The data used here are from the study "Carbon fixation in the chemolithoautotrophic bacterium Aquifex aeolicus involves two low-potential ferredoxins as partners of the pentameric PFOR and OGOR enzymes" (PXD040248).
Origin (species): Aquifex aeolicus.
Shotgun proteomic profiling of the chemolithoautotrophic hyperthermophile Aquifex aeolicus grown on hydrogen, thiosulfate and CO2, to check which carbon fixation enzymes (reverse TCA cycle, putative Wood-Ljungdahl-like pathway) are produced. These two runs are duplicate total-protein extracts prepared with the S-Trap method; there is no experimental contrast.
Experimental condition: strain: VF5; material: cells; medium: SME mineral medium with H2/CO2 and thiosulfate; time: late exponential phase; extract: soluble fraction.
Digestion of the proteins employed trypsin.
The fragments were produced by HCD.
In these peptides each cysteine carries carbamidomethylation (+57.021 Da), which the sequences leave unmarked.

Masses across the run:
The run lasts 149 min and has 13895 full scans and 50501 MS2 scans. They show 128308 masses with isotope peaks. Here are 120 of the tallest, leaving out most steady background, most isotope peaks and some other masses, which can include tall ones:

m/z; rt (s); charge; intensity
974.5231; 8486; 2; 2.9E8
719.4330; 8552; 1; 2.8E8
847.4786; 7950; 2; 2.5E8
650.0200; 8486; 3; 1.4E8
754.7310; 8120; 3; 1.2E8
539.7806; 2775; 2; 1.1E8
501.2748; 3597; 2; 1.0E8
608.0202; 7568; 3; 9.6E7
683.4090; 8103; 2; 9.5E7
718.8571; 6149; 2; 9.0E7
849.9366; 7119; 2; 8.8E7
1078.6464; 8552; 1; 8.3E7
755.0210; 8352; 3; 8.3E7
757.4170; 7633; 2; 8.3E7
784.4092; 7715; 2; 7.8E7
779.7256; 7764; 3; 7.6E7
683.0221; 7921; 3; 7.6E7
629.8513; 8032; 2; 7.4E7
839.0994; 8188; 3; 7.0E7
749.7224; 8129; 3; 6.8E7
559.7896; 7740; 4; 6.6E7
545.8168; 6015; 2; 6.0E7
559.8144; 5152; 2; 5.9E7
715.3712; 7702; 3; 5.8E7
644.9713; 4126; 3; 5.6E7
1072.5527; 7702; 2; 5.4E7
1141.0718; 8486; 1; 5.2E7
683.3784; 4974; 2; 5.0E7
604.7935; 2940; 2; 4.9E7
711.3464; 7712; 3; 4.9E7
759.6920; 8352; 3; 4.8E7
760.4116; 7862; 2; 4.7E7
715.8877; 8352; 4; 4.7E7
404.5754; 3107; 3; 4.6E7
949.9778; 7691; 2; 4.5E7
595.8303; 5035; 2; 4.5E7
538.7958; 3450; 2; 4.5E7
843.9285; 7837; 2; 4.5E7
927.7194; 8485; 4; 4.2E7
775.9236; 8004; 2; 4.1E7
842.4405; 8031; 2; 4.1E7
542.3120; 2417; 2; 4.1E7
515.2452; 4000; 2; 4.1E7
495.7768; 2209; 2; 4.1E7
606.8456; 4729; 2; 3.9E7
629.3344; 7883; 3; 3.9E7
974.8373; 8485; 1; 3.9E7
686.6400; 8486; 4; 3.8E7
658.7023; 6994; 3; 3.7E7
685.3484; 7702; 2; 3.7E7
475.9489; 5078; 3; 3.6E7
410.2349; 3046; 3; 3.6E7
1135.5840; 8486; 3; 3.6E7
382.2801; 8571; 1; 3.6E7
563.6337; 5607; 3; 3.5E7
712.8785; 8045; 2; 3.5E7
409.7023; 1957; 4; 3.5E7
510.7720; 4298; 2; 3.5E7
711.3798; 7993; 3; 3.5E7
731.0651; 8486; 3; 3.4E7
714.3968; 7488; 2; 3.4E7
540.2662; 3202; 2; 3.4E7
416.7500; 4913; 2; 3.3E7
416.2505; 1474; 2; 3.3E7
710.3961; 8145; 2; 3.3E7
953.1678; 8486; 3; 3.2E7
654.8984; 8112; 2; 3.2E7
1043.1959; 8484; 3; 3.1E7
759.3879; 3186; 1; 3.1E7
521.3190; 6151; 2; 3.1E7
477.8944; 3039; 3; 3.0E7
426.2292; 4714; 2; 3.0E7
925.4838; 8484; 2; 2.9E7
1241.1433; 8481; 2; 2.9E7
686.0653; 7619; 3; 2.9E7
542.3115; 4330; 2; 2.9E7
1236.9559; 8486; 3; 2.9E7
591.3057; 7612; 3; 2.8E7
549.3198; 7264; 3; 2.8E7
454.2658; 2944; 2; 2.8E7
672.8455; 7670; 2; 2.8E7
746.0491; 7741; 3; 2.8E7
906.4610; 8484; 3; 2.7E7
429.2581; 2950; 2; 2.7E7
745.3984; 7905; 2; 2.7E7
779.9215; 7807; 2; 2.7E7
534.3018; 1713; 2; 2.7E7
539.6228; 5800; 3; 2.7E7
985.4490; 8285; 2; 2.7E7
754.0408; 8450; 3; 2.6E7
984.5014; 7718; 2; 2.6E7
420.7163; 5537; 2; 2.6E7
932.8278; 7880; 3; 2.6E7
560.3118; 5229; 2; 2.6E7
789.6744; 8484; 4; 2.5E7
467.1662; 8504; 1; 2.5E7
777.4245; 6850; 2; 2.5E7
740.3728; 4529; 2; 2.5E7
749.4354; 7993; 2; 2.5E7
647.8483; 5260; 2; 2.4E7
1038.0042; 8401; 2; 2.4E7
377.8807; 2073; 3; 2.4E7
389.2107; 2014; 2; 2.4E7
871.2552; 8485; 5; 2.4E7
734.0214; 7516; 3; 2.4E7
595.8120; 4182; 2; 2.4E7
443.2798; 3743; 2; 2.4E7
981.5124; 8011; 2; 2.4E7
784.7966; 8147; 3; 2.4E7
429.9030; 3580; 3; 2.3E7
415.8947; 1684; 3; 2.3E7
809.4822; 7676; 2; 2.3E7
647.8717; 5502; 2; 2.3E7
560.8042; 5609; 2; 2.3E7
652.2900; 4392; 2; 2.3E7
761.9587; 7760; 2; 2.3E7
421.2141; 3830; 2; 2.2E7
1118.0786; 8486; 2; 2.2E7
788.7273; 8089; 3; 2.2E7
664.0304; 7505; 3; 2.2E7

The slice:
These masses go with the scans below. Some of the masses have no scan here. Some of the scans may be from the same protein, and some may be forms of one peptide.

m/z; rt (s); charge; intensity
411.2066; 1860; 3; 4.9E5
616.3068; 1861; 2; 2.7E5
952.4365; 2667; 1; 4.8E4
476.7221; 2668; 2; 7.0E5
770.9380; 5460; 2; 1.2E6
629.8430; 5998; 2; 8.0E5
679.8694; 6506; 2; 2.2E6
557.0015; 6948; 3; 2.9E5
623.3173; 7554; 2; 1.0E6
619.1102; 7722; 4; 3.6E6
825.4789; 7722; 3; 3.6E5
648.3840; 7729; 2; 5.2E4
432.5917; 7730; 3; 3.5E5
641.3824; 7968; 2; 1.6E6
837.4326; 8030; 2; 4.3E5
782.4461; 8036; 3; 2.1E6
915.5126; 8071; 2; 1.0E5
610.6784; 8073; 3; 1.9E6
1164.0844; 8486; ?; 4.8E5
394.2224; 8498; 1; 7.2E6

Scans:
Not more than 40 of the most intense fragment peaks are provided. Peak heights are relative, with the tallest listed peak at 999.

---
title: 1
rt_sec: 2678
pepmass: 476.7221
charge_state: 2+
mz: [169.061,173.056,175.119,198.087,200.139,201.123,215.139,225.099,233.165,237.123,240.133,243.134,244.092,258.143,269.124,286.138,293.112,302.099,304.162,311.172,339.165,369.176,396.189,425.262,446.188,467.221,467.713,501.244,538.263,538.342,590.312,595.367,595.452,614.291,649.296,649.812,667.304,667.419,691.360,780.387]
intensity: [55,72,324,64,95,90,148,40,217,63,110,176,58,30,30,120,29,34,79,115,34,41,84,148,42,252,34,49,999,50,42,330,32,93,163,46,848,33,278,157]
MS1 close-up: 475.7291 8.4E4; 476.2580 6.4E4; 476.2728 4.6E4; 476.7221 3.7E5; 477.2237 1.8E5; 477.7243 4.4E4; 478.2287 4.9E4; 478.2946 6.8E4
Fragment assignments: 173.056 = b2 | 175.119 = y1 | 215.139 = int. LE-CO | 243.134 = int. LE | 258.143 = a3 | 286.138 = b3 | 293.112 = int. YE | 304.162 = y2 | 467.221 = y3 | 467.713 = precursor-H2O^2 | 538.263 = y4 | 649.296 = y5-H2O | 667.304 = y5 | 780.387 = y6
Call: GDLEAYER [99%]
From: CRISPR-associated protein Cmr3 (aq_386, O66707)
Probably mixed in: EGGIGIIHR (2+), giving 244.092 = b3 | 425.262 = y3 | 538.342 = y4 | 595.367 = y5

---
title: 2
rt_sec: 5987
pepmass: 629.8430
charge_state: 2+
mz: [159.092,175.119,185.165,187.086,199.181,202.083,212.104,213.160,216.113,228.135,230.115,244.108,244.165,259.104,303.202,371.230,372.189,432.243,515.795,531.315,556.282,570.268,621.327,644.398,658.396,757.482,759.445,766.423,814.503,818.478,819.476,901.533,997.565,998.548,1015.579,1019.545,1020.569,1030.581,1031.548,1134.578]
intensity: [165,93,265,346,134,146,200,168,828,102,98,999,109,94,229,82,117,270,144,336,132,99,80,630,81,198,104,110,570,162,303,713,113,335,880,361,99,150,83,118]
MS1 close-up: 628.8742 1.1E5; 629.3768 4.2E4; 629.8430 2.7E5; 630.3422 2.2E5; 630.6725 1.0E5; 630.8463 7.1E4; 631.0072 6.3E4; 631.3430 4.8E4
Fragment assignments: 159.092 = immonium W | 185.165 = int. IV-CO | 202.083 = int. NS | 213.160 = int. IV | 216.113 = a2 | 244.108 = b2 | 259.104 = int. NSG | 303.202 = y3 | 371.230 = int. SGII | 372.189 = int. NSGI | 432.243 = y4 | 531.315 = y5 | 621.327 = precursor-NH3^2 | 644.398 = y6 | 757.482 = y7 | 814.503 = y8 | 901.533 = y9 | 997.565 = y10-H2O | 998.548 = y10-NH3 | 1015.579 = y10
Call: GWNSGIIVEGVK [99%]
From: CRISPR-associated protein Cmr3 (aq_386, O66707)

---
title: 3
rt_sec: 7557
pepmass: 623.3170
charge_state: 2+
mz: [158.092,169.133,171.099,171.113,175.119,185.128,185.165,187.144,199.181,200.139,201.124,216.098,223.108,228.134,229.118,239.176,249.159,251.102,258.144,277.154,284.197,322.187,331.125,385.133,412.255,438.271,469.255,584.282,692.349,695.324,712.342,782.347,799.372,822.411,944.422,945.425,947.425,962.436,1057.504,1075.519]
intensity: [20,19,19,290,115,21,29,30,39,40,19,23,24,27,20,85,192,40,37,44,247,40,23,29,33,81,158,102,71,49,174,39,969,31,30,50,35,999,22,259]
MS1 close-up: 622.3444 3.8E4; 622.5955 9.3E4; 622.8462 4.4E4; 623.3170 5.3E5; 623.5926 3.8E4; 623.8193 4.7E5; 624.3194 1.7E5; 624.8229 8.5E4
Fragment assignments: 158.092 = y1-NH3 | 171.113 = b2 | 175.119 = y1 | 216.098 = int. SQ | 223.108 = int. YS-CO | 249.159 = int. LY-CO | 251.102 = int. YS | 277.154 = int. LY | 284.197 = b3 | 322.187 = y2 | 331.125 = int. SQD | 469.255 = y3 | 584.282 = y4 | 712.342 = y5 | 782.347 = y6-NH3 | 799.372 = y6 | 944.422 = y7-H2O | 962.436 = y7 | 1057.504 = y8-H2O | 1075.519 = y8
Call: GLLYSQDFFR [99%]
From: CRISPR-associated protein Cmr3 (aq_386, O66707)

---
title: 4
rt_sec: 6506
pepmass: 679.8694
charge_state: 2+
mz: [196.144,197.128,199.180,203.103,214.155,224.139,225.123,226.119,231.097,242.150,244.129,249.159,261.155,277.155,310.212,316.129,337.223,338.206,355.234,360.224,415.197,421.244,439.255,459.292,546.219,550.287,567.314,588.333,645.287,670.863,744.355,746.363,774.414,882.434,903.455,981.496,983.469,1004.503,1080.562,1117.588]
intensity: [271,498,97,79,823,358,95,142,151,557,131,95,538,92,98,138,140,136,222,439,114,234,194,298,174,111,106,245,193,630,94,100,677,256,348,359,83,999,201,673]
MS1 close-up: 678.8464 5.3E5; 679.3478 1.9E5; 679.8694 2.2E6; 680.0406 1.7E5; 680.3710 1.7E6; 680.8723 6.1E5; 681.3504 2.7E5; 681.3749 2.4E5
Fragment assignments: 203.103 = int. TE-CO | 214.155 = a2 | 224.139 = b2-H2O | 225.123 = b2-NH3 | 231.097 = int. TE | 242.150 = b2 | 244.129 = y2-NH3 | 261.155 = y2 | 316.129 = int. EW | 337.223 = b3-H2O | 338.206 = b3-NH3 | 355.234 = b3 | 360.224 = y3 | 415.197 = int. WEV | 439.255 = b4-NH3 | 459.292 = y4 | 546.219 = int. TEWE | 550.287 = y9-H2O^2 | 567.314 = b5-H2O | 588.333 = y5 | 670.863 = precursor-H2O^2 | 774.414 = y6 | 882.434 = b7-H2O | 903.455 = y7 | 981.496 = b8-H2O | 1004.503 = y8 | 1080.562 = b9-H2O | 1117.588 = y9
Call: QLITEWEVVNK [99%]
From: 2,5-diamino-6-ribosylamino-4(3H)-pyrimidinone 5'-phosphate reductase (ribD2, O66747)

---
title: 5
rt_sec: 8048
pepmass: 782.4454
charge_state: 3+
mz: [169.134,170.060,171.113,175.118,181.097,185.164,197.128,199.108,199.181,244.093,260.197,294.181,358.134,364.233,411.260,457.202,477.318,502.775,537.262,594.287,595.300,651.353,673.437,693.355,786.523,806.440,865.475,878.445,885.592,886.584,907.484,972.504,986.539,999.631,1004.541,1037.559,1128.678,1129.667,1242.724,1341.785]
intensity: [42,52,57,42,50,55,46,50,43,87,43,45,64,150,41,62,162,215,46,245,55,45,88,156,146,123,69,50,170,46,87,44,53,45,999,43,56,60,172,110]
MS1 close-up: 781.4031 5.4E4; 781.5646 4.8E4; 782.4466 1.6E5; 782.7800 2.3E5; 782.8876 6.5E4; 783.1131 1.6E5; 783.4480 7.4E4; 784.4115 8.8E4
Fragment assignments: 169.134 = int. PV-CO | 171.113 = int. PT-CO | 181.097 = int. PT-H2O | 197.128 = int. PV | 199.108 = int. PT | 199.181 = a2 | 244.093 = int. EN | 294.181 = y2 | 358.134 = int. GGEN | 364.233 = b3 | 411.260 = int. VPTL | 477.318 = b4 | 502.775 = y10^2 | 537.262 = y5 | 594.287 = y6 | 673.437 = b6 | 693.355 = y7 | 786.523 = b7 | 806.440 = y8 | 885.592 = b8 | 907.484 = y9 | 986.539 = y10-H2O | 999.631 = b10 | 1004.541 = y10 | 1128.678 = b11 | 1242.724 = b12 | 1341.785 = b13
Call: LIHLPVIVGGENVPTLVGGEGFK [90%] or IIHLPVIVGGENVPTLVGGEGFK [10%]
From: 2,5-diamino-6-ribosylamino-4(3H)-pyrimidinone 5'-phosphate reductase (ribD2, O66747)

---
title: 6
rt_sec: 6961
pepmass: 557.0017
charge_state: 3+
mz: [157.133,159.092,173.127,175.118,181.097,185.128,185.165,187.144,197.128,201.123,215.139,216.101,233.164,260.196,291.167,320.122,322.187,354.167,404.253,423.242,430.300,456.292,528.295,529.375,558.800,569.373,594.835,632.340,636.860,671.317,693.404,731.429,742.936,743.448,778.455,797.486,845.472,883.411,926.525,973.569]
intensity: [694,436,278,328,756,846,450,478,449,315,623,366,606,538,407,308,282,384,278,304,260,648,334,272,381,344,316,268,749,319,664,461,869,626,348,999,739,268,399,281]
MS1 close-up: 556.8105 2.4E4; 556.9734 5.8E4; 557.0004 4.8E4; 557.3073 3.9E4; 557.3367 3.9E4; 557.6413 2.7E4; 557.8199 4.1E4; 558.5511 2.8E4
Fragment assignments: 157.133 = a2 | 185.128 = b2 | 291.167 = y3 | 404.253 = y4 | 636.860 = y12^2 | 693.404 = y13^2 | 731.429 = y7 | 742.936 = y14^2 | 778.455 = y15^2 | 973.569 = y9
Call: LAVLGEINKDIVISGK [99%]
From: CRISPR-associated protein Cmr3 (aq_386, O66707)

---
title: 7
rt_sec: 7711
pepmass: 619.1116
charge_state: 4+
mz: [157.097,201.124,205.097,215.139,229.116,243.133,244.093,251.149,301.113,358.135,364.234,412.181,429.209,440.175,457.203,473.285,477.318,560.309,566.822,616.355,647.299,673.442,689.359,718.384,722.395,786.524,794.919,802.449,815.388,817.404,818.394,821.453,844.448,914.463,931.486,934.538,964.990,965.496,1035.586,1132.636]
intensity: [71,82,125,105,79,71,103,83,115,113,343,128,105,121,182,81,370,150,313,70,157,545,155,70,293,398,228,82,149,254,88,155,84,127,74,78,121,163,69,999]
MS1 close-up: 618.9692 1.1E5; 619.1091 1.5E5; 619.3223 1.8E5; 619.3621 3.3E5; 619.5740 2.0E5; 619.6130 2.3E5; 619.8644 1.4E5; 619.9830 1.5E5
Against scan 5, this peptide measures about 128.10 Da heavier. Recurring here: scan 5's b3, b4, b6 and b7. Moved by the same mass, divided by the ion's charge: that scan's y7 to 821.453 (y8 here), y8 to 934.538 (y9 here), y9 to 1035.586 (y10 here), y10 to 1132.636 (y11 here), y10^2 to 566.822 (y11^2 here).
Fragment assignments: 157.097 = int. VG | 205.097 = int. GF | 215.139 = int. TL | 244.093 = int. EN | 251.149 = int. IH | 301.113 = int. GEN | 358.135 = int. GGEN | 364.234 = b3 | 477.318 = b4 | 566.822 = y11^2 | 616.355 = y12^2 | 673.442 = b6 | 786.524 = b7 | 794.919 = y16^2 | 821.453 = y8 | 844.448 = y17^2 | 934.538 = y9 | 1035.586 = y10 | 1132.636 = y11
Call: LIHLPVIVGGENVPTLVGGEGFKK [80%] or IIHLPVIVGGENVPTLVGGEGFKK [10%]
From: 2,5-diamino-6-ribosylamino-4(3H)-pyrimidinone 5'-phosphate reductase (ribD2, O66747)

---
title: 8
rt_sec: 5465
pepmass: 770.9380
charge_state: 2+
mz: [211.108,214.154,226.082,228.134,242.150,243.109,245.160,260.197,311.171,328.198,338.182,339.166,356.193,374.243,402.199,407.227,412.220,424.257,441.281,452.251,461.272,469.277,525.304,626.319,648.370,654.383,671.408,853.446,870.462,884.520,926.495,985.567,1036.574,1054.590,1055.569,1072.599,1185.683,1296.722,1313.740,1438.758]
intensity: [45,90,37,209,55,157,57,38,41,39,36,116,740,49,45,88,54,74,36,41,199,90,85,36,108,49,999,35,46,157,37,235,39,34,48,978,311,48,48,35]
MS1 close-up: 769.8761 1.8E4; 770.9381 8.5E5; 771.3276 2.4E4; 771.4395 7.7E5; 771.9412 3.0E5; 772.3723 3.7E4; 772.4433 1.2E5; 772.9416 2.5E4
Fragment assignments: 211.108 = b2-NH3 | 214.154 = int. QI-CO | 228.134 = b2 | 242.150 = int. QI | 243.109 = int. NQ | 260.197 = y2 | 311.171 = int. NVP | 328.198 = a3 | 338.182 = b3-H2O | 339.166 = b3-NH3 | 356.193 = b3 | 374.243 = y3 | 402.199 = int. STNV | 412.220 = int. TNVP | 424.257 = int. NVPI | 441.281 = a4 | 452.251 = b4-NH3 | 461.272 = y4 | 469.277 = b4 | 525.304 = int. PISNI | 648.370 = y12-H2O^2 | 654.383 = y6-NH3 | 671.408 = y6 | 853.446 = b8-NH3 | 870.462 = b8 | 884.520 = y8 | 985.567 = y9 | 1054.590 = y10-H2O | 1055.569 = y10-NH3 | 1072.599 = y10 | 1185.683 = y11 | 1296.722 = y12-NH3 | 1313.740 = y12
Call: LNQISTNVPISNIK [99%]
From: CRISPR-associated protein Cmr3 (aq_386, O66707)

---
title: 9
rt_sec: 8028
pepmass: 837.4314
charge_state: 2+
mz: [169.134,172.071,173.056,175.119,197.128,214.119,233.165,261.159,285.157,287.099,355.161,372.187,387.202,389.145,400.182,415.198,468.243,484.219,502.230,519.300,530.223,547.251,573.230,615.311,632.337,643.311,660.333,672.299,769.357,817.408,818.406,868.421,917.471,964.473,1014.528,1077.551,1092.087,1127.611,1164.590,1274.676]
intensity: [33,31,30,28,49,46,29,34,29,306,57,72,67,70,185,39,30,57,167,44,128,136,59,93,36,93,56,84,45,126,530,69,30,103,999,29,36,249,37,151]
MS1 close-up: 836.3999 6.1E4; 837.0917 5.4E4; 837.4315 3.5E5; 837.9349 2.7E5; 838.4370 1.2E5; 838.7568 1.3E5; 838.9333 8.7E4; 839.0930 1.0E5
Fragment assignments: 169.134 = int. PV-CO | 172.071 = int. GN | 173.056 = b2 | 197.128 = int. PV | 233.165 = int. LF-CO | 261.159 = int. LF | 285.157 = int. GNL | 287.099 = b3 | 372.187 = a4 | 400.182 = b4 | 519.300 = y4 | 530.223 = b5-NH3 | 547.251 = b5 | 573.230 = int. PSDCL | 632.337 = a6 | 643.311 = b6-NH3 | 660.333 = b6 | 672.299 = int. PSDCLV | 818.406 = y7 | 917.471 = y8 | 1014.528 = y9 | 1127.611 = y10 | 1274.676 = y11
Call: DGNLFLPVPSDCLVK [99%]
From: CRISPR-associated protein Cmr3 (aq_386, O66707)

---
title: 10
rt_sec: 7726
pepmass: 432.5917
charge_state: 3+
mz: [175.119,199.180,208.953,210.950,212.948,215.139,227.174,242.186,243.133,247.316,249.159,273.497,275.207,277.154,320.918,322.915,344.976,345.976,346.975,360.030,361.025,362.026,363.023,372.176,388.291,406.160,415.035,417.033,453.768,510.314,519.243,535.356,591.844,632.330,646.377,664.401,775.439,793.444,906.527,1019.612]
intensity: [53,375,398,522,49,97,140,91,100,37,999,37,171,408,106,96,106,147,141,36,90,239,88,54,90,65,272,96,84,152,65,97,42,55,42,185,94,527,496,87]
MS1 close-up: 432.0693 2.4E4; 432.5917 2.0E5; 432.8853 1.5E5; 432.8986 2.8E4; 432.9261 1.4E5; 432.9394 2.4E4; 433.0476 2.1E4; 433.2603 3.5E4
Fragment assignments: 199.180 = int. LL-CO | 215.139 = int. LE-CO | 227.174 = int. LL | 242.186 = int. LK | 243.133 = int. LE | 249.159 = a2 | 275.207 = y2 | 277.154 = b2 | 372.176 = int. LEE | 388.291 = y3 | 406.160 = int. EEF | 453.768 = y7^2 | 510.314 = y8^2 | 519.243 = int. LEEF | 535.356 = y4 | 591.844 = y9^2 | 664.401 = y5 | 775.439 = y6-H2O | 793.444 = y6 | 906.527 = y7 | 1019.612 = y8
Call: IYLLEEFLKK [99%]
From: CRISPR-associated protein Cmr3 (aq_386, O66707)

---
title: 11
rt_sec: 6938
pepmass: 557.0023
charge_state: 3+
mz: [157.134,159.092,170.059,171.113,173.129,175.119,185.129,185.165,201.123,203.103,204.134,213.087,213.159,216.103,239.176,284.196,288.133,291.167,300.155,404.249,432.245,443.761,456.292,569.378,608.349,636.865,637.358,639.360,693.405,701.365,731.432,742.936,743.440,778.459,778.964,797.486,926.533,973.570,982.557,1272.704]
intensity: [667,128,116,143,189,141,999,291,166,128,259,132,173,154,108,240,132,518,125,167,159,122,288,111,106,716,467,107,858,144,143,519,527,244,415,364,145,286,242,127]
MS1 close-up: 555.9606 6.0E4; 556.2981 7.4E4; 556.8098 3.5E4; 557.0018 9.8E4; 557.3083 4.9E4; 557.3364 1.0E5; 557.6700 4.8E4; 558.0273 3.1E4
The same precursor as scan 6 and at about the same time. Recurring here: scan 6's y3, y4, y7, y9, y12^2, y13^2, y14^2 and y15^2.
Fragment assignments: 157.134 = a2 | 171.113 = int. AV | 173.129 = int. IS-CO | 185.129 = b2 | 185.165 = int. VL-CO | 201.123 = int. IS | 204.134 = y2 | 213.159 = int. VL | 284.196 = b3 | 291.167 = y3 | 300.155 = int. LGE | 404.249 = y4 | 608.349 = y11^2 | 636.865 = y12^2 | 693.405 = y13^2 | 731.432 = y7 | 742.936 = y14^2 | 743.440 = y14^2 isotope | 778.459 = y15^2 | 778.964 = y15^2 isotope | 973.570 = y9 | 1272.704 = y12
Call: LAVLGEINKDIVISGK [99%]
From: CRISPR-associated protein Cmr3 (aq_386, O66707)

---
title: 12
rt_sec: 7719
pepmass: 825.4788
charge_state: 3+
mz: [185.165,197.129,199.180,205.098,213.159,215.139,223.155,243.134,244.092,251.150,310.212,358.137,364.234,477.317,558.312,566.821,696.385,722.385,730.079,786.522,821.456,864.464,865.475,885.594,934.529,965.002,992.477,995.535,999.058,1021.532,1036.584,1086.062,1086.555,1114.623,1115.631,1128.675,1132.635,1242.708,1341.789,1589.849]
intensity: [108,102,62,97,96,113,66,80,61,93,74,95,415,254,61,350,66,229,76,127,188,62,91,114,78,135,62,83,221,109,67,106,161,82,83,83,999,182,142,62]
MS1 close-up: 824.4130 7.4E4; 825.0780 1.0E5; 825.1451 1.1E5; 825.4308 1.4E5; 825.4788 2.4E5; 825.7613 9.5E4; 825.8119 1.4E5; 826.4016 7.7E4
Fragment assignments: 185.165 = int. VI-CO | 197.129 = int. PV | 199.180 = a2 | 205.098 = int. GF | 213.159 = int. VI | 215.139 = int. TL | 223.155 = int. IH-CO | 244.092 = int. EN | 251.150 = int. IH | 310.212 = int. LPV | 358.137 = int. GGEN | 364.234 = b3 | 477.317 = b4 | 558.312 = y11-NH3^2 | 566.821 = y11^2 | 722.385 = y7 | 786.522 = b7 | 821.456 = y8 | 885.594 = b8 | 934.529 = y9 | 999.058 = y20^2 | 1114.623 = y11-H2O | 1115.631 = y11-H2O isotope | 1128.675 = b11 | 1132.635 = y11 | 1242.708 = b12 | 1341.789 = b13
Call: LIHLPVIVGGENVPTLVGGEGFKK via the M+1 peak [45%] or IIHLPVIVGGENVPTLVGGEGFKK via the M+1 peak [45%]
From: 2,5-diamino-6-ribosylamino-4(3H)-pyrimidinone 5'-phosphate reductase (ribD2, O66747)

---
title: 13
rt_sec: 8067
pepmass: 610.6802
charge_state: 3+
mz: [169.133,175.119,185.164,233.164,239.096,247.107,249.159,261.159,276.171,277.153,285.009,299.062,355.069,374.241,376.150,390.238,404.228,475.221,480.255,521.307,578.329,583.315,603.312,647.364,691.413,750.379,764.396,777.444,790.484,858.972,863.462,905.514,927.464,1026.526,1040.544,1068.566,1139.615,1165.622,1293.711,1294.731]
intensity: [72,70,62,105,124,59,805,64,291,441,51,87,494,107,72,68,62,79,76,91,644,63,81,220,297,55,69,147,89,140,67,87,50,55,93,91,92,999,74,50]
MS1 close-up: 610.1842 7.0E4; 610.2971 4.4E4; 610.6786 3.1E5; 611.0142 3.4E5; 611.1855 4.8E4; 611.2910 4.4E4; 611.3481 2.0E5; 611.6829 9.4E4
Fragment assignments: 249.159 = a2 | 261.159 = y5^2 | 276.171 = int. FK | 277.153 = b2 | 374.241 = y4 | 376.150 = int. PYD | 390.238 = b3 | 475.221 = int. PYDV | 521.307 = y5 | 578.329 = y6 | 583.315 = y11^2 | 647.364 = y12^2 | 691.413 = y7 | 777.444 = y14^2 | 790.484 = y8 | 858.972 = y15^2 | 905.514 = y9 | 1040.544 = b8 | 1068.566 = y10 | 1139.615 = b9 | 1165.622 = y11 | 1293.711 = y12
Call: IYLFKPYDVIGFGGLK [99%]
From: CRISPR-associated protein Cmr3 (aq_386, O66707)

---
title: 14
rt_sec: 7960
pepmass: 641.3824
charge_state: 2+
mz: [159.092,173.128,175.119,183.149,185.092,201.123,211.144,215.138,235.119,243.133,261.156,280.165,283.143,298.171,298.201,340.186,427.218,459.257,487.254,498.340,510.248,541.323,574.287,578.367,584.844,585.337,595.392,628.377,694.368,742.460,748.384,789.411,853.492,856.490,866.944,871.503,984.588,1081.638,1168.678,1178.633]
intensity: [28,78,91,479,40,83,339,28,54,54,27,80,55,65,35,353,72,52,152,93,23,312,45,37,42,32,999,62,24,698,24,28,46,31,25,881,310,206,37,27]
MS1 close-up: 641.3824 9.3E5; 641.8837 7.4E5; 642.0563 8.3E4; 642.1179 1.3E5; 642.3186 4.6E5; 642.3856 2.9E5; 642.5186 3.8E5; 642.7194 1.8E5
Fragment assignments: 173.128 = a2 | 175.119 = y1 | 183.149 = int. PL-CO | 185.092 = int. SP | 201.123 = b2 | 211.144 = int. PL | 215.138 = int. LE-CO | 243.133 = int. LE | 280.165 = b3-H2O | 298.201 = y5^2 | 340.186 = int. PLE | 427.218 = int. SPLE | 487.254 = int. PLEF | 498.340 = y4 | 541.323 = y9^2 | 578.367 = y5-NH3 | 584.844 = y10^2 | 595.392 = y5 | 742.460 = y6 | 853.492 = y7-H2O | 871.503 = y7 | 984.588 = y8 | 1081.638 = y9 | 1168.678 = y10
Call: ISPLEFPPLIR [99%]
From: CRISPR-associated protein Cmr3 (aq_386, O66707)

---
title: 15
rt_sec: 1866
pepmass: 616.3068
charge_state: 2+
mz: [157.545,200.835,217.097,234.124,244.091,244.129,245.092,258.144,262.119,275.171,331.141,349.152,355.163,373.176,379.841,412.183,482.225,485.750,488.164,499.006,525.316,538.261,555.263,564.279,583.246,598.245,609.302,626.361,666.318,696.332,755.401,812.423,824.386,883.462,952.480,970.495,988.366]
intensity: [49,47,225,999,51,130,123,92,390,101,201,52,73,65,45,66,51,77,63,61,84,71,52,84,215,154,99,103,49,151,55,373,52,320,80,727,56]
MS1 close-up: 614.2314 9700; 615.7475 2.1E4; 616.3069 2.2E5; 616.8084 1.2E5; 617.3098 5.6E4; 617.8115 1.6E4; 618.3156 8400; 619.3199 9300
Fragment assignments: 234.124 = a2 | 245.092 = b2-NH3 | 258.144 = y2-NH3 | 262.119 = b2 | 275.171 = y2 | 331.141 = b3-H2O | 349.152 = b3 | 485.750 = y9^2 | 525.316 = y4 | 626.361 = y5 | 755.401 = y6 | 812.423 = y7 | 883.462 = y8 | 952.480 = y9-H2O | 970.495 = y9
Call: NFSAGETHIQK [99%]
From: CRISPR-associated protein Cmr3 (aq_386, O66707)

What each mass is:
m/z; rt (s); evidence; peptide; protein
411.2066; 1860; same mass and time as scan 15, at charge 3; NFSAGETHIQK; CRISPR-associated protein Cmr3 (O66707)
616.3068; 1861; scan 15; NFSAGETHIQK; CRISPR-associated protein Cmr3 (O66707)
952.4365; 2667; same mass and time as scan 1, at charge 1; GDLEAYER; CRISPR-associated protein Cmr3 (O66707)
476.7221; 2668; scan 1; GDLEAYER; CRISPR-associated protein Cmr3 (O66707)
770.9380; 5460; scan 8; LNQISTNVPISNIK; CRISPR-associated protein Cmr3 (O66707)
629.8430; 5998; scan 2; GWNSGIIVEGVK; CRISPR-associated protein Cmr3 (O66707)
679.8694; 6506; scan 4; QLITEWEVVNK; ribD2
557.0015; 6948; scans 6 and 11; LAVLGEINKDIVISGK; CRISPR-associated protein Cmr3 (O66707)
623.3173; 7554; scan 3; GLLYSQDFFR; CRISPR-associated protein Cmr3 (O66707)
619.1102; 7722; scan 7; LIHLPVIVGGENVPTLVGGEGFKK (I or L uncertain); ribD2
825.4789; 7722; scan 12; LIHLPVIVGGENVPTLVGGEGFKK via the M+1 peak (I or L uncertain); ribD2
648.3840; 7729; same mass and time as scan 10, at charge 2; IYLLEEFLKK; CRISPR-associated protein Cmr3 (O66707)
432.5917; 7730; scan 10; IYLLEEFLKK; CRISPR-associated protein Cmr3 (O66707)
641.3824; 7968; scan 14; ISPLEFPPLIR; CRISPR-associated protein Cmr3 (O66707)
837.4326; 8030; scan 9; DGNLFLPVPSDCLVK; CRISPR-associated protein Cmr3 (O66707)
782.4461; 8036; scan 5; LIHLPVIVGGENVPTLVGGEGFK; ribD2
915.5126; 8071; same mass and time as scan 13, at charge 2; IYLFKPYDVIGFGGLK; CRISPR-associated protein Cmr3 (O66707)
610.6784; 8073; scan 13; IYLFKPYDVIGFGGLK; CRISPR-associated protein Cmr3 (O66707)
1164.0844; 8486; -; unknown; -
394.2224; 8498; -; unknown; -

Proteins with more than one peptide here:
- Scans 1, 2, 3, 6, 8, 9, 10, 11, 13, 14 and 15: 10 peptides of CRISPR-associated protein Cmr3 (aq_386, O66707). These scans cover residues 3-29, 54-68, 78-96, 119-128, 156-165, 172-187, 295-308 and 314-325 of its 325 residues.
- Scans 4, 5, 7 and 12: 3 peptides of 2,5-diamino-6-ribosylamino-4(3H)-pyrimidinone 5'-phosphate reductase (ribD2, O66747). These scans cover residues 171-194 and 212-222 of its 224 residues.